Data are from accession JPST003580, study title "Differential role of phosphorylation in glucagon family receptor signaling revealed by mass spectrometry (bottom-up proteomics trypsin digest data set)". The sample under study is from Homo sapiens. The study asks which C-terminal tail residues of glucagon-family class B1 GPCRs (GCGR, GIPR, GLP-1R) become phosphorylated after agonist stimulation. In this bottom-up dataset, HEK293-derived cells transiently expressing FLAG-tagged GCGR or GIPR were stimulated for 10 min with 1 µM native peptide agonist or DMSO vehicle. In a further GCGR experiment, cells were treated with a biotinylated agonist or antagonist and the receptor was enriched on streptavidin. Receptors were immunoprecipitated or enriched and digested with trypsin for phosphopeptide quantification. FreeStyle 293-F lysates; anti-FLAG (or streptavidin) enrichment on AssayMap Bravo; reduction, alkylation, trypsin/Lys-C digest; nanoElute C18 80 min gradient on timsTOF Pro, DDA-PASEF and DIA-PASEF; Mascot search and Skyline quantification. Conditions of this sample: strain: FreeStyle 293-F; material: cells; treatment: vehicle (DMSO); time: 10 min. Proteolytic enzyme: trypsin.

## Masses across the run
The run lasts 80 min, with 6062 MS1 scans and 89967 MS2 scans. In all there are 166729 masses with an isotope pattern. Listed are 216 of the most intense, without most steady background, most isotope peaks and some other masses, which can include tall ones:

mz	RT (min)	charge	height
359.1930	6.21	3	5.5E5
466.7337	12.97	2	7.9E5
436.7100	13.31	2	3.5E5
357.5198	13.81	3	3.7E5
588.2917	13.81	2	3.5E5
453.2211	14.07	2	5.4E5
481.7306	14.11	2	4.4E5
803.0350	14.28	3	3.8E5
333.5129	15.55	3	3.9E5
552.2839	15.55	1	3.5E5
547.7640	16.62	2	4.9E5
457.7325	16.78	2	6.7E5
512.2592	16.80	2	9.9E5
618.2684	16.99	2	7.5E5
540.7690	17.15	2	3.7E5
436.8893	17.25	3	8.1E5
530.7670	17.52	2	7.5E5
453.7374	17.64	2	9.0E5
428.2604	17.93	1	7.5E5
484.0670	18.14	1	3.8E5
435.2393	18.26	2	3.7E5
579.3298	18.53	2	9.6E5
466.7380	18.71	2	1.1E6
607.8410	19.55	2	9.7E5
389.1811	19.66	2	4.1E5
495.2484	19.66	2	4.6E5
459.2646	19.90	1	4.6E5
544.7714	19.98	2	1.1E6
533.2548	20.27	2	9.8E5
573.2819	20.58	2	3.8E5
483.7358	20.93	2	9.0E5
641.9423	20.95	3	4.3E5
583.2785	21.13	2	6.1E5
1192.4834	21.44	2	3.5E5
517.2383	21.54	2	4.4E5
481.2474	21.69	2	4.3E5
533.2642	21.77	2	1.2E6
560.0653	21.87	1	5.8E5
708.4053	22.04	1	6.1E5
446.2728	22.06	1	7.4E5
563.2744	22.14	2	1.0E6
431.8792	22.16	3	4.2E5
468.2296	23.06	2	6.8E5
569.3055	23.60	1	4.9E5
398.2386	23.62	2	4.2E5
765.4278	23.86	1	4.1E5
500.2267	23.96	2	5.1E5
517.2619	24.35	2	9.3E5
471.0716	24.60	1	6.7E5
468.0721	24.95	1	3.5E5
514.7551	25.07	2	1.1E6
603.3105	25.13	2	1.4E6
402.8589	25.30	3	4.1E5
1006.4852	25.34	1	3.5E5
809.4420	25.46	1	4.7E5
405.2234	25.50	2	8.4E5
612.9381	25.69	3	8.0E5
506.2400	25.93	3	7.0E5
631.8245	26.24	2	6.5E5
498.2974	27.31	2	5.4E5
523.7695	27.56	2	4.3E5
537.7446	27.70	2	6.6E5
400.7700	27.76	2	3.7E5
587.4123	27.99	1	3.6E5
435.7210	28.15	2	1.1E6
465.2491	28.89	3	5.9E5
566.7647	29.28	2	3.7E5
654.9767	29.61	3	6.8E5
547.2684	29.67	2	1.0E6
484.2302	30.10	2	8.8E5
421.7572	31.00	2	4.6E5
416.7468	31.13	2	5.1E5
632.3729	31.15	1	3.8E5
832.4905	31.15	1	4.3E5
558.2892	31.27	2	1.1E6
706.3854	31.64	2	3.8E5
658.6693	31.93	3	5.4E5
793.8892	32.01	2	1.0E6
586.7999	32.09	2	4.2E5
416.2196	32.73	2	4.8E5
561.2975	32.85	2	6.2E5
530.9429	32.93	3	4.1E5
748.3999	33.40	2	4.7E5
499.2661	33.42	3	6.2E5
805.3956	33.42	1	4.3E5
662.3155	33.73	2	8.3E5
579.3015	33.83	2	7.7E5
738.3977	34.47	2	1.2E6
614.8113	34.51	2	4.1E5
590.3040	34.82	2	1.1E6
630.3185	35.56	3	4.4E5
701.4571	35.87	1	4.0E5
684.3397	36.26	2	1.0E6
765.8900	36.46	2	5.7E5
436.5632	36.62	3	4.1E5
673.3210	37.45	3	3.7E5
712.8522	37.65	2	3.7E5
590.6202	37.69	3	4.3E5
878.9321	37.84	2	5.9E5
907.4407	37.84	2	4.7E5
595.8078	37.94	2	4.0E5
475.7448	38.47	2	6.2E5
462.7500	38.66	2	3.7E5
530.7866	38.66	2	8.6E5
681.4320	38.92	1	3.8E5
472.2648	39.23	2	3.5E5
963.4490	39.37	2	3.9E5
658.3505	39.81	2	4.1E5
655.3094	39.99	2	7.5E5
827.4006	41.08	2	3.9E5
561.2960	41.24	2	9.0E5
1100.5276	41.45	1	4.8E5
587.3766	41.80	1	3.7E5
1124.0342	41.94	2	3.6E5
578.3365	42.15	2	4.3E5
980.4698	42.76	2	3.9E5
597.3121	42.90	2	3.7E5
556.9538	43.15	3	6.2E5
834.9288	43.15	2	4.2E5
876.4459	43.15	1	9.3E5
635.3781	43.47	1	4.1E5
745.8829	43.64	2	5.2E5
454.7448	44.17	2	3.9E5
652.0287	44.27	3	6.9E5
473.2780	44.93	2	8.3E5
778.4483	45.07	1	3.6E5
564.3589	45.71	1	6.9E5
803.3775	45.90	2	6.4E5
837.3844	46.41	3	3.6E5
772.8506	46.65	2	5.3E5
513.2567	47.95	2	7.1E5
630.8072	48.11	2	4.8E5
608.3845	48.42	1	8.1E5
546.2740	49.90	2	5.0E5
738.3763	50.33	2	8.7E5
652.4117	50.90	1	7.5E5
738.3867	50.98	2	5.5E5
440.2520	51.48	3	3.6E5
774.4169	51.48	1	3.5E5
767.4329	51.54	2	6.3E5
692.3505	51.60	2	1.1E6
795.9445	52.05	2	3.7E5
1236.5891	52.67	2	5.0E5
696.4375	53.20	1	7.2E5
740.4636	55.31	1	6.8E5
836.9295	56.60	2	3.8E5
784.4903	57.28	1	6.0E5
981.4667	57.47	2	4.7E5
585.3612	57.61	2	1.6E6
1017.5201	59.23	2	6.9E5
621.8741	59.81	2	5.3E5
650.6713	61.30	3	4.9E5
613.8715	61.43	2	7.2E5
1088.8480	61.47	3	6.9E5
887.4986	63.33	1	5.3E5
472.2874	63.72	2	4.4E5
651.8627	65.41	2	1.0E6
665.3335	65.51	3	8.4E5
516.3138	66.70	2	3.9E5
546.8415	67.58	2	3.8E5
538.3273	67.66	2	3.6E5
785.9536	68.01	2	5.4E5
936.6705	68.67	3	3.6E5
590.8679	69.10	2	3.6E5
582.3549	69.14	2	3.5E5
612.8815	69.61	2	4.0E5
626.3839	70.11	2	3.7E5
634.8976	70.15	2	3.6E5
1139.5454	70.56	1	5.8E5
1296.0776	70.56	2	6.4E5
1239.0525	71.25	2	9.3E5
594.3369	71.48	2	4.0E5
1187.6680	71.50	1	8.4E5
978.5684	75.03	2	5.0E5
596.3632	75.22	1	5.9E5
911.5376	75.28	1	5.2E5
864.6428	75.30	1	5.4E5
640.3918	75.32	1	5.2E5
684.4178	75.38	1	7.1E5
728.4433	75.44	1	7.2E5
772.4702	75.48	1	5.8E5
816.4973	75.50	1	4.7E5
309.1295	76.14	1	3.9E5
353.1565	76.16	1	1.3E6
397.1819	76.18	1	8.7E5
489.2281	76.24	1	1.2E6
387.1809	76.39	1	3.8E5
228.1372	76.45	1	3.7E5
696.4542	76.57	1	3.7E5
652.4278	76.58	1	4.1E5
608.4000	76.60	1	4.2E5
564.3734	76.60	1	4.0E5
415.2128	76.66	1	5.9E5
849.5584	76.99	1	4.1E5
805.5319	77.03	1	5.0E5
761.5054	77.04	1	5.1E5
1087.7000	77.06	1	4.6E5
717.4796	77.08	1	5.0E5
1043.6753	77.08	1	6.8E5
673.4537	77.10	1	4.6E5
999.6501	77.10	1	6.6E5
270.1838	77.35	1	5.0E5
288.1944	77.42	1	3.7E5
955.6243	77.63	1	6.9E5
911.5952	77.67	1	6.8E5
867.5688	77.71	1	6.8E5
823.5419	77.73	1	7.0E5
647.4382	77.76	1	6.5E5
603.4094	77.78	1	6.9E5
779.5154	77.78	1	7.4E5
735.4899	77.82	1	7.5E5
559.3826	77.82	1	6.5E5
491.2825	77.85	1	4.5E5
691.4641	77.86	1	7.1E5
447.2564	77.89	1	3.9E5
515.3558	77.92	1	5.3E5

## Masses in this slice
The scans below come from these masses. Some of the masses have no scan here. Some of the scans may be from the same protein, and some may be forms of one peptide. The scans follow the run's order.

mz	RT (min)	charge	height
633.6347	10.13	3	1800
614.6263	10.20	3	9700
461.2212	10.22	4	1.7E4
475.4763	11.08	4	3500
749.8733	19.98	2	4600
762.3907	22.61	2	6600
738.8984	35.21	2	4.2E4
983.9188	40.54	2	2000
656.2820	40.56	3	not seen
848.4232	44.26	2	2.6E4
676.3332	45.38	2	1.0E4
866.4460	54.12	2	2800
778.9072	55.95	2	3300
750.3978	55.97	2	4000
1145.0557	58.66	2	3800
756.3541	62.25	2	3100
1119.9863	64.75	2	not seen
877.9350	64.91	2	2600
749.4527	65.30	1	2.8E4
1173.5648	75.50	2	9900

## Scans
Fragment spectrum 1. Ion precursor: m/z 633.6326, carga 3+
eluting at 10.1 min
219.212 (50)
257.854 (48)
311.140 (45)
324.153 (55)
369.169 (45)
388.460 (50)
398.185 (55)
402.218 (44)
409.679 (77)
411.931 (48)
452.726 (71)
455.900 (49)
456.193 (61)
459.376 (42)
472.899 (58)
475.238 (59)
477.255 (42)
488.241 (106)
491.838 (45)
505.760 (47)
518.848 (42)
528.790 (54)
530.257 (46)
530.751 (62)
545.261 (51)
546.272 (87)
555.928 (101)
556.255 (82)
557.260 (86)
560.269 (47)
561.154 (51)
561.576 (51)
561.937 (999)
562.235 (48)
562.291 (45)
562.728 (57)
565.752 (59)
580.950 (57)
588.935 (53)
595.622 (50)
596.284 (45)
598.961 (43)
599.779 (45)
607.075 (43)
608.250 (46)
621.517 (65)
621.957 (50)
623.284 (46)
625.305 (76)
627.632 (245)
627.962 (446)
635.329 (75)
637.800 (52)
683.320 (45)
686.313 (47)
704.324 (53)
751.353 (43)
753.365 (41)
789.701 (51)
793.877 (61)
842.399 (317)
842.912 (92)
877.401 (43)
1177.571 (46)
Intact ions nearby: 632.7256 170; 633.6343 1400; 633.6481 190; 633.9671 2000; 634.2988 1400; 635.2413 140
Fragment annotation:
488.241 y4
561.937 y14+++
595.622 y15+++
625.305 y5
627.632 parent-H2O+++
627.962 parent-NH3+++
637.800 b11++
753.365 y6
793.877 y13++
842.399 y14++
1177.571 y10
Call: NTPSQH[Carbamidomethyl]SHSIQHSPER [35%]

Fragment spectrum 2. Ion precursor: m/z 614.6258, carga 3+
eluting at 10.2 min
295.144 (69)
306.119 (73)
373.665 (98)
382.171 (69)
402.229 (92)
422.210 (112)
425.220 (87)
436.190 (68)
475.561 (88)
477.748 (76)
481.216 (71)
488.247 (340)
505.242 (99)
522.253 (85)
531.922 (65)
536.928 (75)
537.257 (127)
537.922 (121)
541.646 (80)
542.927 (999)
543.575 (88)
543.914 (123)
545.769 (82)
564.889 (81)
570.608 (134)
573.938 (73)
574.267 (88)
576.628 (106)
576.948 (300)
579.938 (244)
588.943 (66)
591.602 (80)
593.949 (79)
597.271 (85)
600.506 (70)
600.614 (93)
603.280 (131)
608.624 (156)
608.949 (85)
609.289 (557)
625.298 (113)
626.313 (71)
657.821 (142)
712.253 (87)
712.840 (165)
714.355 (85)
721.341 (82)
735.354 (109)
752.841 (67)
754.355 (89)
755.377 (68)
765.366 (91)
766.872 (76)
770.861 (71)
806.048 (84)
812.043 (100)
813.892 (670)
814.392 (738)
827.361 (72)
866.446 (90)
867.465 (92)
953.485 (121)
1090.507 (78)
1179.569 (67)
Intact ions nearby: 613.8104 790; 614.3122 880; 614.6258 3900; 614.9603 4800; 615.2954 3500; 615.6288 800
Fragment annotation:
295.144 b3-H2O
382.171 b4-H2O
425.220 y7-NH3++
436.190 b8-H2O++
488.247 y4
537.257 y9-NH3++
542.927 y14+++
545.769 y9++
608.624 parent-H2O+++
608.949 parent-NH3+++
609.289 b11++
625.298 y5
657.821 y11++
712.840 y12-H2O++
721.341 b13++
735.354 y6-H2O
765.366 y13++
813.892 y14++
814.392 y14++ iso1
866.446 y7
953.485 y8
Call: NTPSQHSHSIQHSPER [99%]

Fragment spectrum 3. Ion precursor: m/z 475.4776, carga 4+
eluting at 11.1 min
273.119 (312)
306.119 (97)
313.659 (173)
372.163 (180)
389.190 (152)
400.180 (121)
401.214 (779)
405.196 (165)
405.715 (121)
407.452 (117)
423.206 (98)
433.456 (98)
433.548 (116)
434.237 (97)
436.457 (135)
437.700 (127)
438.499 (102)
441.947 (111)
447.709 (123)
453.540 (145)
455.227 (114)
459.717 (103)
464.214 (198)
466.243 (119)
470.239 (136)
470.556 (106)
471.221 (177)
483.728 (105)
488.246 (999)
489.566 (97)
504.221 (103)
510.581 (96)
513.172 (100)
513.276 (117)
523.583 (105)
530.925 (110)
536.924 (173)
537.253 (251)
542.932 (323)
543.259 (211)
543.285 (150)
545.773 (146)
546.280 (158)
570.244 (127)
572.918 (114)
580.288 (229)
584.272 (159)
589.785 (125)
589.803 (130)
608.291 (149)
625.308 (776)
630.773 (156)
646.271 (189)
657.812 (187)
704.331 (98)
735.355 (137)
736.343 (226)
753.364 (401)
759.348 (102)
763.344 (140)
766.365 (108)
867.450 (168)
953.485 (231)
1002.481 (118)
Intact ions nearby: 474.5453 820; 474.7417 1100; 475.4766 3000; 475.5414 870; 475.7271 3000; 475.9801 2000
Compared with scan 2, the neutral mass is about 57.03 Da heavier. The peaks in common include scan 2's y4, y5, y8, y9++, y11++ and y14+++.
Fragment annotation:
273.119 b2
401.214 y3
407.452 y14++++
466.243 int. HSIQ
470.239 y4-H2O
471.221 b12+++
488.246 y4
510.581 y13+++
537.253 y9-NH3++
542.932 y14+++
545.773 y9++
546.280 y9++ iso1
580.288 y10-H2O++
625.308 y5
657.812 y11++
735.355 y6-H2O
736.343 y6-NH3
753.364 y6
953.485 y8
Call: [Carbamidomethyl]-NTPSQHSHSIQHSPER [65%]

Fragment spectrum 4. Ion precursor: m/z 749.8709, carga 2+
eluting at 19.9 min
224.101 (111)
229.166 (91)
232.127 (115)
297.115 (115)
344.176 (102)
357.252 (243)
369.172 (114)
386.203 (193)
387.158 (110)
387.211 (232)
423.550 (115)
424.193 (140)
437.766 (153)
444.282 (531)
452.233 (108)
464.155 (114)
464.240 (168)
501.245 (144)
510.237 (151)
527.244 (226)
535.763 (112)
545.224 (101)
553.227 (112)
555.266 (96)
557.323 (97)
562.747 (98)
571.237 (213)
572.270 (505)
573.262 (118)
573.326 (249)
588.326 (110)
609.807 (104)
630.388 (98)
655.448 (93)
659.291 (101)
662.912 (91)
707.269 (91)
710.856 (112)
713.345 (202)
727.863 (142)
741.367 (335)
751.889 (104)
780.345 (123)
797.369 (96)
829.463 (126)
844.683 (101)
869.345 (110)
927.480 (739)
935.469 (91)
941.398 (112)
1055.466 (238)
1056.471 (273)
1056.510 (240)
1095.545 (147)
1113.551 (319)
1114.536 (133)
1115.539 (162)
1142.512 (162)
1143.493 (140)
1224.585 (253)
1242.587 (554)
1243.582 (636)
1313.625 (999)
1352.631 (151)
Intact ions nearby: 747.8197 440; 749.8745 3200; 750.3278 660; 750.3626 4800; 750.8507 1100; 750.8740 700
Fragment annotation:
229.166 a2
357.252 y3
369.172 b3-NH3
386.203 b3
444.282 y4
464.240 y8++
562.747 b10-H2O++
571.237 int. PQEES
572.270 b5
573.326 y5
741.367 parent-NH3++
780.345 b7-NH3
797.369 b7
927.480 y8
1055.466 b9
1056.471 b9 iso1
1056.510 y9
1095.545 y10-H2O
1113.551 y10
1142.512 b10
1224.585 y11-H2O
1242.587 y11
1243.582 y11 iso1
1313.625 y12
1352.631 b12
Call: [Carbamidomethyl]-KAEGEPQEESPLK [80%]; alternatively K[Carbamidomethyl]AEGEPQEESPLK [10%]

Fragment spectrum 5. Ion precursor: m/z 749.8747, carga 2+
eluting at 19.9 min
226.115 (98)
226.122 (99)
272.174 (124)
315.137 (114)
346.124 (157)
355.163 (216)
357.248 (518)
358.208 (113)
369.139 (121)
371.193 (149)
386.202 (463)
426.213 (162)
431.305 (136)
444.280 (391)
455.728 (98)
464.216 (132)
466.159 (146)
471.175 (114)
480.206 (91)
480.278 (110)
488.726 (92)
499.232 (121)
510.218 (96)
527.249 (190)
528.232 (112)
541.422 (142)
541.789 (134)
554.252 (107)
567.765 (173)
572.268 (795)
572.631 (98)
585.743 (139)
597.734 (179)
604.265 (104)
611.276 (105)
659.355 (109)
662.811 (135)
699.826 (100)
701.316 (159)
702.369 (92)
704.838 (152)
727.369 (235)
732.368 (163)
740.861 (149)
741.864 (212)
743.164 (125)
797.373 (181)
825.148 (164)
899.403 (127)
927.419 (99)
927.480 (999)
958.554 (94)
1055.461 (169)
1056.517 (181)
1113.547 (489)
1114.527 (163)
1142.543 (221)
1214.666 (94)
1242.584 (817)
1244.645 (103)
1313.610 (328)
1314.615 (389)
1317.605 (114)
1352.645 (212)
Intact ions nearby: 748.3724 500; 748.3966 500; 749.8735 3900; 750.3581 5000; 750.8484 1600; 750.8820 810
Fragment annotation:
346.124 int. EES
355.163 int. EPQ
357.248 y3
358.208 a3
386.202 b3
444.280 y4
455.728 y8-NH3++
528.232 b9++
554.252 b5-H2O
572.268 b5
611.276 b11-H2O++
702.369 y6
740.861 parent-H2O++
797.373 b7
927.480 y8
1055.461 b9
1056.517 y9
1113.547 y10
1242.584 y11
1313.610 y12
1314.615 y12 iso1
1352.645 b12
Call: [Carbamidomethyl]-KAEGEPQEESPLK [80%]; alternatively K[Carbamidomethyl]AEGEPQEESPLK [5%]

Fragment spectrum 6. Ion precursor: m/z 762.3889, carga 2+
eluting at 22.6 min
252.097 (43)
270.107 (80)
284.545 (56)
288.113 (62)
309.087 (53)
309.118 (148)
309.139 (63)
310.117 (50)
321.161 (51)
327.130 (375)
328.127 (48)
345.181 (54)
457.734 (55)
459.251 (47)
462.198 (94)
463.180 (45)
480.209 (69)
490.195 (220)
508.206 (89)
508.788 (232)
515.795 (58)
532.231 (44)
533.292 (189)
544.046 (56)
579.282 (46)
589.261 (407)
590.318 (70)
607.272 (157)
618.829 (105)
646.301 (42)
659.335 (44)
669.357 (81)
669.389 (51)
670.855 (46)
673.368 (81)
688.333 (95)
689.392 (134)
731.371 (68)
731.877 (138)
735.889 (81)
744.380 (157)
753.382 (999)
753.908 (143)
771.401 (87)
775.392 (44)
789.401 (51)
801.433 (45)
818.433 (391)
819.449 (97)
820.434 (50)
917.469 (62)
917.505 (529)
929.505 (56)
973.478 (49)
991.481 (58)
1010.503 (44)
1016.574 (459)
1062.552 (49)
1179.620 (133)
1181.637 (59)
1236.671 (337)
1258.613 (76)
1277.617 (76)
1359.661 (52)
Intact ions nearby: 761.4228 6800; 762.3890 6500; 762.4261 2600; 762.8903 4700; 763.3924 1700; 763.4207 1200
Fragment annotation:
270.107 b2-H2O
288.113 b2
327.130 b3-H2O
459.251 y8++
480.209 a4
490.195 b4-H2O
508.206 b4
508.788 y9++
533.292 y5
579.282 b10-H2O++
589.261 b5-H2O
590.318 y10++
607.272 b5
618.829 y11++
669.357 y12++
688.333 b6-H2O
689.392 y6
753.382 parent-H2O++
818.433 y7
917.505 y8
973.478 b8-H2O
991.481 b8
1016.574 y9
1179.620 y10
1236.671 y11
1258.613 b11-H2O
1359.661 b12-H2O
Call: [Carbamidomethyl]-ETGYVVERPSTTK [55%]; alternatively E[Carbamidomethyl]TGYVVERPSTTK [30%]

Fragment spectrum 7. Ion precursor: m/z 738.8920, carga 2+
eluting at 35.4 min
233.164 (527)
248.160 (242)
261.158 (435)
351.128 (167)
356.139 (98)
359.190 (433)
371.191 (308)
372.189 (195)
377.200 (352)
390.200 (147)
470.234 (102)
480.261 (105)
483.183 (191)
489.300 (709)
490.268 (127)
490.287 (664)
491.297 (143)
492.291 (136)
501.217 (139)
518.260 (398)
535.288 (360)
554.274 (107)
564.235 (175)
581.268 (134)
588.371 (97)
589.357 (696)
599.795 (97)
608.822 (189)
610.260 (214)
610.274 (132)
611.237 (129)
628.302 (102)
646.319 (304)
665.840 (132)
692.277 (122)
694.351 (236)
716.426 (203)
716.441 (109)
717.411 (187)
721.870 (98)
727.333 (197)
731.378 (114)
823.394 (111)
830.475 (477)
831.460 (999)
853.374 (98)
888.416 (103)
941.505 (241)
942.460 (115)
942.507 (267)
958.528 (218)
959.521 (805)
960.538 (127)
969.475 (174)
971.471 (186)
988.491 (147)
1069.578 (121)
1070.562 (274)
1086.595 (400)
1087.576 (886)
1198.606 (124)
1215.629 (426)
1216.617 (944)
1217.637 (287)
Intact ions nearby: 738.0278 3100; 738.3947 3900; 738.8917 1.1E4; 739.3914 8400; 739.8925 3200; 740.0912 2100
Fragment annotation:
233.164 a2
248.160 y2
261.158 b2
359.190 y3-H2O
371.191 int. LEQ
372.189 b3-H2O
377.200 y3
390.200 b3
470.234 int. QNQV
480.261 y8++
490.268 a4
490.287 y4
518.260 b4
535.288 y9-H2O++
589.357 y5
608.822 y10++
628.302 b5-H2O
646.319 b5
717.411 y6
831.460 y7
888.416 b7
941.505 y8-H2O
942.507 y8-H2O iso1
959.521 y8
969.475 b8-H2O
1069.578 y9-H2O
1070.562 y9-NH3
1087.576 y9
1198.606 y10-H2O
1216.617 y10
Call: FLEQQNQVLETK [99%]

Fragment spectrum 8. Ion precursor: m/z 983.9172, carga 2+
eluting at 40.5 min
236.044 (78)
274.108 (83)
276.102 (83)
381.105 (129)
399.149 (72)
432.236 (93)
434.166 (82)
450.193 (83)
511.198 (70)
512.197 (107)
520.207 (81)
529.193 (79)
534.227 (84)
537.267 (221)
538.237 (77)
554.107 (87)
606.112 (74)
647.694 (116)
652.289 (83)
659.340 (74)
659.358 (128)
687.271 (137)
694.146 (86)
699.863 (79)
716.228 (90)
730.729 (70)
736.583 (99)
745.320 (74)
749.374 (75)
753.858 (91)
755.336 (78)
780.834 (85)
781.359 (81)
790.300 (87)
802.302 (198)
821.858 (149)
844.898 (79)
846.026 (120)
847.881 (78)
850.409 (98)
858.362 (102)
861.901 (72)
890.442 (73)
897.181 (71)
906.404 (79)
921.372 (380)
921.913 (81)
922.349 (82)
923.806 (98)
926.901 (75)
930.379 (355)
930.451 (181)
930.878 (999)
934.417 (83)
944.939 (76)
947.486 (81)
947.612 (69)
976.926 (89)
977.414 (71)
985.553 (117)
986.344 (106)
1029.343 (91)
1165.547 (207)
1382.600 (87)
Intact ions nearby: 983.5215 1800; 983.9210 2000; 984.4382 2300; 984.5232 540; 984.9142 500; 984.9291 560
Fragment annotation:
274.108 b2
537.267 y4
652.289 y5
687.271 b5
802.302 b6
1165.547 y10
Call: [Carbamidomethyl]-DTFEHDPSESIDEFNK [30%]

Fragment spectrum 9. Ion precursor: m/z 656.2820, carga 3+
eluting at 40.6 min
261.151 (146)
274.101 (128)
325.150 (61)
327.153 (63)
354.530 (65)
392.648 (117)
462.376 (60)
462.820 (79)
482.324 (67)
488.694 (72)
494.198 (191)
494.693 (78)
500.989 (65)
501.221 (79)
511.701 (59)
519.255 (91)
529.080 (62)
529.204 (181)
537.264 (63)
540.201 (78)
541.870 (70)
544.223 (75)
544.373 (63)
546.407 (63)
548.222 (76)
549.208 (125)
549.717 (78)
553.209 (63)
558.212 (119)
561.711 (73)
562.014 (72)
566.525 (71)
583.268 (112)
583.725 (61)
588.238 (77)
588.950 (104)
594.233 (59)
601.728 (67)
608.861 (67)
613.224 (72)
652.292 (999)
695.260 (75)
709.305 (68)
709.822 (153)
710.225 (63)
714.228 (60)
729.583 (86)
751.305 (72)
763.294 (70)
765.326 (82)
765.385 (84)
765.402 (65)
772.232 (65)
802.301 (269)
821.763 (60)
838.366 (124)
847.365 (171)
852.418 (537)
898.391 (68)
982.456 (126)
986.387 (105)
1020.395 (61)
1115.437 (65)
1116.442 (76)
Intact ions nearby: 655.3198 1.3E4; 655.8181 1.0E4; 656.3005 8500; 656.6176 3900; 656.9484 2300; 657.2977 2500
Fragment annotation:
261.151 y2
274.101 b2
392.648 b6-H2O++
519.255 y4-H2O
529.204 int. FEHD
537.264 y4
549.208 b9-H2O++
558.212 b9++
583.268 y10++
601.728 b10++
652.292 y5
709.305 y12++
765.326 y13-NH3++
765.385 y6
802.301 b6
838.366 y14-H2O++
847.365 y14++
852.418 y7
986.387 b8
1115.437 b9
1116.442 b9 iso1
Call: [Carbamidomethyl]-DTFEHDPSESIDEFNK [60%]; alternatively D[Carbamidomethyl]TFEHDPSESIDEFNK [10%]

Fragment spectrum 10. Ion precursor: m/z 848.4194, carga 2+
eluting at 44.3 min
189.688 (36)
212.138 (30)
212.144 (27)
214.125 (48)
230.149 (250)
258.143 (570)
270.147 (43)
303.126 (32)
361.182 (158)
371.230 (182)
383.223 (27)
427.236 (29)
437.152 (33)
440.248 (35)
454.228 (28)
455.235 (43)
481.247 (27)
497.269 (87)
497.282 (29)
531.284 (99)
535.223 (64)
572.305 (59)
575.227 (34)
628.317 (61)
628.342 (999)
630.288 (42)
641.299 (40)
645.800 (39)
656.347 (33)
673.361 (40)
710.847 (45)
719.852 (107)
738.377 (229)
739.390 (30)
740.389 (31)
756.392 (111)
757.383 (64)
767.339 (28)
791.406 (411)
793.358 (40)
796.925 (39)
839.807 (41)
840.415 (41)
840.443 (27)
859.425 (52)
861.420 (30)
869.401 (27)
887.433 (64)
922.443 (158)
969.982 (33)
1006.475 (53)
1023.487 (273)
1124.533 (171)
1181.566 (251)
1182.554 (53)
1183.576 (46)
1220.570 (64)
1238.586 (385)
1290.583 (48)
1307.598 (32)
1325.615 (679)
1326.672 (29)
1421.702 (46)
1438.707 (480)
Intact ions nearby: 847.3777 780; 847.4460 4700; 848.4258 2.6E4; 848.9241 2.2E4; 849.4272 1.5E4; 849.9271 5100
Fragment annotation:
258.143 int. LGS
497.282 b5-H2O
656.347 b7-NH3
673.361 b7
710.847 y13-H2O++
719.852 y13++
859.425 b8
1006.475 b9
1023.487 y8
1181.566 y10
1307.598 y12-H2O
1325.615 y12
1438.707 y13
Call: TRLGSASE[Carbamidomethyl]FRDSQGK [35%]

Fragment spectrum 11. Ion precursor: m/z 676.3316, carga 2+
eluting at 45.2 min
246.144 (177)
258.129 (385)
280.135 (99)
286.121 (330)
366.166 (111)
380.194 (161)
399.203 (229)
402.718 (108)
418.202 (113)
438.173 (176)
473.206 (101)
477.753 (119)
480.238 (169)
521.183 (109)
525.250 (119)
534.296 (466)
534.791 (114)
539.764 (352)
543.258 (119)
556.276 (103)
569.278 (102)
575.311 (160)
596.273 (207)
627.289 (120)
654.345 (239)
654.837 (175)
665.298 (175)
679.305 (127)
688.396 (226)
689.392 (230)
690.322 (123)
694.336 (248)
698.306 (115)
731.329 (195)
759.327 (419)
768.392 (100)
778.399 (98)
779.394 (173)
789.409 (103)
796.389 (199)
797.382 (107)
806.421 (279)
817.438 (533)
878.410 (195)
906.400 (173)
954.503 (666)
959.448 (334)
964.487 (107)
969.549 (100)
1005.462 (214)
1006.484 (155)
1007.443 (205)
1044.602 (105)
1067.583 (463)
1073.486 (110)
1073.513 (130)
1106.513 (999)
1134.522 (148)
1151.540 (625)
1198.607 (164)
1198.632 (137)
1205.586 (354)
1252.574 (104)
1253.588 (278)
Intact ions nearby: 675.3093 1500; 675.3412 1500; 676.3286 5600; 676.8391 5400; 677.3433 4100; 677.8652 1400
Fragment annotation:
246.144 y2
380.194 int. ELH
543.258 int. ELHY
556.276 y4
768.392 a7
796.389 b7
806.421 y6
959.448 b8
1106.513 b9
1134.522 y9-NH3
1151.540 y9
1205.586 b10
1252.574 y10
Call: VTSEELHYFVQ [99%]

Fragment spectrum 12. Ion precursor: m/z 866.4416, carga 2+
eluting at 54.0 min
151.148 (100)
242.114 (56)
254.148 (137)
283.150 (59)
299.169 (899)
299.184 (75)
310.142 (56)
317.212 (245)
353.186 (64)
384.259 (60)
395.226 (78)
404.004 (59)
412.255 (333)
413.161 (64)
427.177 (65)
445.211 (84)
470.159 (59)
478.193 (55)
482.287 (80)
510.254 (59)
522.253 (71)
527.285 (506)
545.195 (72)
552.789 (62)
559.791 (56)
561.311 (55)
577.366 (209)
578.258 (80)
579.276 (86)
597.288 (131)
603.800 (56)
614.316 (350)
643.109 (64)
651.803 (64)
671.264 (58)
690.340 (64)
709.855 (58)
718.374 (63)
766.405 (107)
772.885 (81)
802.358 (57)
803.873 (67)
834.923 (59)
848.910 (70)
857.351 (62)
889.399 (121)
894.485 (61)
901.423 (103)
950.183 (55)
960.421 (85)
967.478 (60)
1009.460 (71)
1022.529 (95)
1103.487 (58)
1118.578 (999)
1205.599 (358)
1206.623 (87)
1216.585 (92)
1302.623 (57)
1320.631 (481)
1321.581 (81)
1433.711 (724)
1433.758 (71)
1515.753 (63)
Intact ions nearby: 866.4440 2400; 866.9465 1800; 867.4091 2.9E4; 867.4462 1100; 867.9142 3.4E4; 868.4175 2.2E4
Fragment annotation:
299.169 b2
317.212 y3
384.259 a3
395.226 b3-NH3
412.255 b3
510.254 b4-NH3
527.285 b4
559.791 y10++
577.366 y5
597.288 b5-NH3
614.316 b5
651.803 y12-H2O++
772.885 y14-NH3++
1009.460 b9-NH3
1118.578 y10
1205.599 y11
1302.623 y12-H2O
1320.631 y12
1433.711 y13
Call: [Carbamidomethyl]-LQLDSPEDAEFIVAK [35%]

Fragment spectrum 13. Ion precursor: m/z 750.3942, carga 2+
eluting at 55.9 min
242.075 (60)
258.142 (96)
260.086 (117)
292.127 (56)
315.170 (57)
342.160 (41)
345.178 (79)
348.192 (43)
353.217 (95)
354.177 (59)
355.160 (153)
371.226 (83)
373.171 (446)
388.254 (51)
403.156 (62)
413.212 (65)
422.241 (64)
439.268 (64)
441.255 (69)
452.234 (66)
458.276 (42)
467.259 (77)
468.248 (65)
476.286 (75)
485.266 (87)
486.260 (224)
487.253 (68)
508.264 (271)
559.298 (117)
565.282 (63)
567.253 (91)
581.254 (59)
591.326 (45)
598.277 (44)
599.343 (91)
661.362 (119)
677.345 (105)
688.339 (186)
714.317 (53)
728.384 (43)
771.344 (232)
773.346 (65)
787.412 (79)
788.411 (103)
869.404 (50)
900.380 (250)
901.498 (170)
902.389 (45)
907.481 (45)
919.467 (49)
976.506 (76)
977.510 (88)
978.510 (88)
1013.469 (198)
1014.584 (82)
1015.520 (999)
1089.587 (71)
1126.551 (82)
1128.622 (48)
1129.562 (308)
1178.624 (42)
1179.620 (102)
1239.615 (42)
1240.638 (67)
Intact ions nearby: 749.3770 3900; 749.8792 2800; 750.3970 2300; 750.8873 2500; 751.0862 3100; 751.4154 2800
Fragment annotation:
258.142 b3
353.217 b4-H2O
355.160 int. PEQ
371.226 b4
388.254 y3
467.259 b5-H2O
468.248 b5-NH3
485.266 b5
508.264 y8++
565.282 y9++
661.362 y5
1015.520 y8
1129.562 y9
Call: GISLNPEQWSQLK [90%]

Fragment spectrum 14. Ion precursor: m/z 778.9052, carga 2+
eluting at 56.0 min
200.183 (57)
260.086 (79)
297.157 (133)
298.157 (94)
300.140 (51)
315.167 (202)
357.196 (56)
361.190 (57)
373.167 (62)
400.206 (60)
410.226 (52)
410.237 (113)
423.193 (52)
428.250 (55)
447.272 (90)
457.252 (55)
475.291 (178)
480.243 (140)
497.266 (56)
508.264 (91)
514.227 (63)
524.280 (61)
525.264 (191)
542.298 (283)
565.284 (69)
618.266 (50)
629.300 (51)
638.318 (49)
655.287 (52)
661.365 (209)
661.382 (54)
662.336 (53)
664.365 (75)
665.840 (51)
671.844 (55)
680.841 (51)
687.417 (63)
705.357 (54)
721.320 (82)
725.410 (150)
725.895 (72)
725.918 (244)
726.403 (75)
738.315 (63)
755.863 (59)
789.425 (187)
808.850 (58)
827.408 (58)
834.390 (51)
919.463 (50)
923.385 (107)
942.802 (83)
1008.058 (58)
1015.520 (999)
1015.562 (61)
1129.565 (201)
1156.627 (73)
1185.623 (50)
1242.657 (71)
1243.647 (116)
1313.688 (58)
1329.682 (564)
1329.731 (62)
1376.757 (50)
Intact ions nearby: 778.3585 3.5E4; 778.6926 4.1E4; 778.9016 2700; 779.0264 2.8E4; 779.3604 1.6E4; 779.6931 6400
Relative to scan 13, the neutral mass is about 57.02 Da heavier. The peaks in common include scan 13's y5, y8, y8++, y9 and y9++. Moved by the same mass: that scan's b3 to 315.167, b4 to 428.250, b5 to 542.298.
Fragment annotation:
297.157 b3-H2O
315.167 b3
410.237 b4-H2O
428.250 b4
475.291 y4
508.264 y8++
524.280 b5-H2O
525.264 b5-NH3
542.298 b5
565.284 y9++
661.365 y5
789.425 y6
1015.520 y8
1129.565 y9
1242.657 y10
1329.682 y11
Call: [Carbamidomethyl]-GISLNPEQWSQLK [55%]

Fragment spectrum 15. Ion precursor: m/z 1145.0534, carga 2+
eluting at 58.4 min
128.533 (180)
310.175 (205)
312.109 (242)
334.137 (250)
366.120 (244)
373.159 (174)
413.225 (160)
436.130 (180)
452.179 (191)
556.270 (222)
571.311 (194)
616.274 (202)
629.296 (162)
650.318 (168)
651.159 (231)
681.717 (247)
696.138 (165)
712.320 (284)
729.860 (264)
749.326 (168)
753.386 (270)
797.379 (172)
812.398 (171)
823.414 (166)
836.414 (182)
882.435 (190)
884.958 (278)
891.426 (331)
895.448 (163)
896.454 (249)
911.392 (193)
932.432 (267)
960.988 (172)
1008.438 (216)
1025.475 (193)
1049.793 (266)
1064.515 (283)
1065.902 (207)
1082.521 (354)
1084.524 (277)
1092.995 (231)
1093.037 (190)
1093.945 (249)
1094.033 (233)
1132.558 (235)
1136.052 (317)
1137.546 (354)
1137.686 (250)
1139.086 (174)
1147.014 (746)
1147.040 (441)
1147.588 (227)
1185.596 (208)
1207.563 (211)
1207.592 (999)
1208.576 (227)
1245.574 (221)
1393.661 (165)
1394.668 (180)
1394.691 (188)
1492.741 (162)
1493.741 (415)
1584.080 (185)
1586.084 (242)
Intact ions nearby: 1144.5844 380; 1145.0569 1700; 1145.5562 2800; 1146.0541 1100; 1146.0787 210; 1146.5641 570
Fragment annotation:
310.175 y2
650.318 b7-H2O
753.386 y6
797.379 b8
882.435 y7
896.454 b9
1064.515 b10-H2O
1082.521 b10
1136.052 parent-H2O++
1207.592 y10
1393.661 y11
1394.668 y11 iso1
1492.741 y12
Call: ALGTPNNEVWPEVESLQDYK [90%]

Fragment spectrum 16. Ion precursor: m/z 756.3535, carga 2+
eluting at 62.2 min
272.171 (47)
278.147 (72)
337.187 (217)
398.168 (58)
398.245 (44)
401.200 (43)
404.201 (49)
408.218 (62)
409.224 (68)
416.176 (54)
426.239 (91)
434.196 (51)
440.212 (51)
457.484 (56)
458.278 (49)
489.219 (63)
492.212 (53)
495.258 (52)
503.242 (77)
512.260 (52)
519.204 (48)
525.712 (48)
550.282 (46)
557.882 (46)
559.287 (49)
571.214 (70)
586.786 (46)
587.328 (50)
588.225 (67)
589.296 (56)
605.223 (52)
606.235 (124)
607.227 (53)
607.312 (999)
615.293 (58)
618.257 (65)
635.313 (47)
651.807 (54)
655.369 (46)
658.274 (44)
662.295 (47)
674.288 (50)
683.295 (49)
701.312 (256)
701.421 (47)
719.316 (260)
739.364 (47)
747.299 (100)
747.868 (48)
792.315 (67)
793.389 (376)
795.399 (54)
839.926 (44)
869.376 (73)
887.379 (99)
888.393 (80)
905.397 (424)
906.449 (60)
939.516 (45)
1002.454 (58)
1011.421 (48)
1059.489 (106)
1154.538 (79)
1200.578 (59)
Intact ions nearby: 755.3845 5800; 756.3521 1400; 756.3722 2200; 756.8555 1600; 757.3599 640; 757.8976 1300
Fragment annotation:
416.176 b5-H2O
434.196 b5
588.225 b7-H2O
589.296 y6-H2O
606.235 b7
607.312 y6
701.312 b8-H2O
719.316 b8
793.389 y7
887.379 b9-H2O
905.397 b9
1002.454 b10
1059.489 b11
1154.538 b12-H2O
Call: SSATSGDIWPGLSAY [90%]

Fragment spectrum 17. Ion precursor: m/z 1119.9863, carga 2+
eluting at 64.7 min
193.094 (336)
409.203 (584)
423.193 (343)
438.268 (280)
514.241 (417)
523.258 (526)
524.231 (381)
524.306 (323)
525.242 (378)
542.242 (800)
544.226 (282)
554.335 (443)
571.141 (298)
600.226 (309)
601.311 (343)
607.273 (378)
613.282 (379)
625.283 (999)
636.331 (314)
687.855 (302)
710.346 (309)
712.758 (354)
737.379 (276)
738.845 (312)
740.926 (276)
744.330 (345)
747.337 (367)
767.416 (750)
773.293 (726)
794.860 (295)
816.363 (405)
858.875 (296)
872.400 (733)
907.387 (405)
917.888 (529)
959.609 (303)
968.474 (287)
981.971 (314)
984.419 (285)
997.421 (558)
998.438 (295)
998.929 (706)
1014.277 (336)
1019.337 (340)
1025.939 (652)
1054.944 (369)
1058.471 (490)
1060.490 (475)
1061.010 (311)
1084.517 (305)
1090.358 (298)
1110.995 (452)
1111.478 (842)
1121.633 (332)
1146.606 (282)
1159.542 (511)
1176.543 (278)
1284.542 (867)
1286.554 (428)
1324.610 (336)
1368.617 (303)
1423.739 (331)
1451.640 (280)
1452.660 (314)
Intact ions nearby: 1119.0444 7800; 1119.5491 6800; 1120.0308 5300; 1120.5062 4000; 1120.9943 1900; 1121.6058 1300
Fragment annotation:
409.203 y4
523.258 b5
524.231 y5
607.273 y6-H2O
625.283 y6
872.400 b7
907.387 b14-NH3++
997.421 b15++
1025.939 b16++
1058.471 b8
1110.995 parent-H2O++
1111.478 parent-NH3++
1159.542 b9
1451.640 b11
Call: SIGHQWYWTYEYTDYGGL [99%]

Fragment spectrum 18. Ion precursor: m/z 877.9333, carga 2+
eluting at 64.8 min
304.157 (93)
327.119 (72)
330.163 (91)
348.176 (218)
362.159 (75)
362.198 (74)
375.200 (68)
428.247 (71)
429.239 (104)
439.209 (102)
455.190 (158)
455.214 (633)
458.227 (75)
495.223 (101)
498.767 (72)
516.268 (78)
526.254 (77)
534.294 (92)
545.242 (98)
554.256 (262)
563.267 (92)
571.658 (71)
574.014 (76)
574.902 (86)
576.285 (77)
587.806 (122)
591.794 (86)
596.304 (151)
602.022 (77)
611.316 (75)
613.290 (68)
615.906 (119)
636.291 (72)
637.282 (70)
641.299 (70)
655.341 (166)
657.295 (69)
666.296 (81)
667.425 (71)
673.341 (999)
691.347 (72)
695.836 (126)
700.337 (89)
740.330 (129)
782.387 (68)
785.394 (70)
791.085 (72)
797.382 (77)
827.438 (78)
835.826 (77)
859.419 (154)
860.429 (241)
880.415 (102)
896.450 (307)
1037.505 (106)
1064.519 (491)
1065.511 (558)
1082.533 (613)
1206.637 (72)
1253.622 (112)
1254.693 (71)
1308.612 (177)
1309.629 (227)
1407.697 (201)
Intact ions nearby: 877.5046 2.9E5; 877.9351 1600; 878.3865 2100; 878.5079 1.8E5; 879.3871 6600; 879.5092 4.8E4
Against scan 15, this peptide measures about 534.24 Da lighter. Recurring here: scan 15's b8, b9 and b10. Shifted by that mass: scan 15's y10 to 673.341 (y6 here), y11 to 859.419 (y7 here).
Fragment annotation:
330.163 y3-H2O
348.176 y3
429.239 y4-H2O
455.190 int. PNNE
455.214 int. PEVE
554.256 int. PNNEV
576.285 y5
655.341 y6-H2O
673.341 y6
797.382 b8
859.419 y7
896.450 b9
1064.519 b10-H2O
1065.511 b10-NH3
1082.533 b10
1308.612 b12
1407.697 b13
Call: ALGTPNNEVWPEVESL [90%]

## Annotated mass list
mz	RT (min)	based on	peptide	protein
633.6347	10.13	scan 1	NTPSQH[Carbamidomethyl]SHSIQHSPER (only a guess)	BCLAF1, if the peptide is right
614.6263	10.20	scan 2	NTPSQHSHSIQHSPER	BCLAF1
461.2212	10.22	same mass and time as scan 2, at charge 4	NTPSQHSHSIQHSPER	BCLAF1
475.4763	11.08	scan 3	[Carbamidomethyl]-NTPSQHSHSIQHSPER (uncertain)	BCLAF1, if the peptide is right
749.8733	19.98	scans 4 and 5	[Carbamidomethyl]-KAEGEPQEESPLK (site uncertain)	BCLAF1
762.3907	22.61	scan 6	[Carbamidomethyl]-ETGYVVERPSTTK (site uncertain)	BCLAF1
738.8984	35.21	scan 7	FLEQQNQVLETK	KRT73 (or a close relative), a contaminant
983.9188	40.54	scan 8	[Carbamidomethyl]-DTFEHDPSESIDEFNK (only a guess)	BCLAF1, if the peptide is right
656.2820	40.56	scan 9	[Carbamidomethyl]-DTFEHDPSESIDEFNK (uncertain)	BCLAF1, if the peptide is right
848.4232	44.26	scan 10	TRLGSASE[Carbamidomethyl]FRDSQGK (only a guess)	KRT73 (or a close relative), a contaminant, if the peptide is right
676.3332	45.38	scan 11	VTSEELHYFVQ	UQCRC2
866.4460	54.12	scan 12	[Carbamidomethyl]-LQLDSPEDAEFIVAK (only a guess)	PSMD3, if the peptide is right
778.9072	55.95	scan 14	[Carbamidomethyl]-GISLNPEQWSQLK (uncertain)	SUB1, if the peptide is right
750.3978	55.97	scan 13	GISLNPEQWSQLK	SUB1
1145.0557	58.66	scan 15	ALGTPNNEVWPEVESLQDYK	CDK1
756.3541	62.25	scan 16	SSATSGDIWPGLSAY	BCLAF1
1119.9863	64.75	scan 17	SIGHQWYWTYEYTDYGGL	MT-CO2
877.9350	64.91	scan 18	ALGTPNNEVWPEVESL	CDK1
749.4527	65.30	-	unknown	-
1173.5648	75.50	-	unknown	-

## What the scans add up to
- Scans 2, 4, 5, 6 and 16: 4 peptides of Bcl-2-associated transcription factor 1 (BCLAF1, Q9NYF8). These scans cover residues 168-180, 205-219, 256-271 and 463-475 of its 920 residues. Scans 1, 3, 8 and 9 may belong here too.
- Scans 15 and 18: 2 peptides of Cyclin-dependent kinase 1 (CDK1, P06493). These scans cover residues 219-238 of its 297 residues.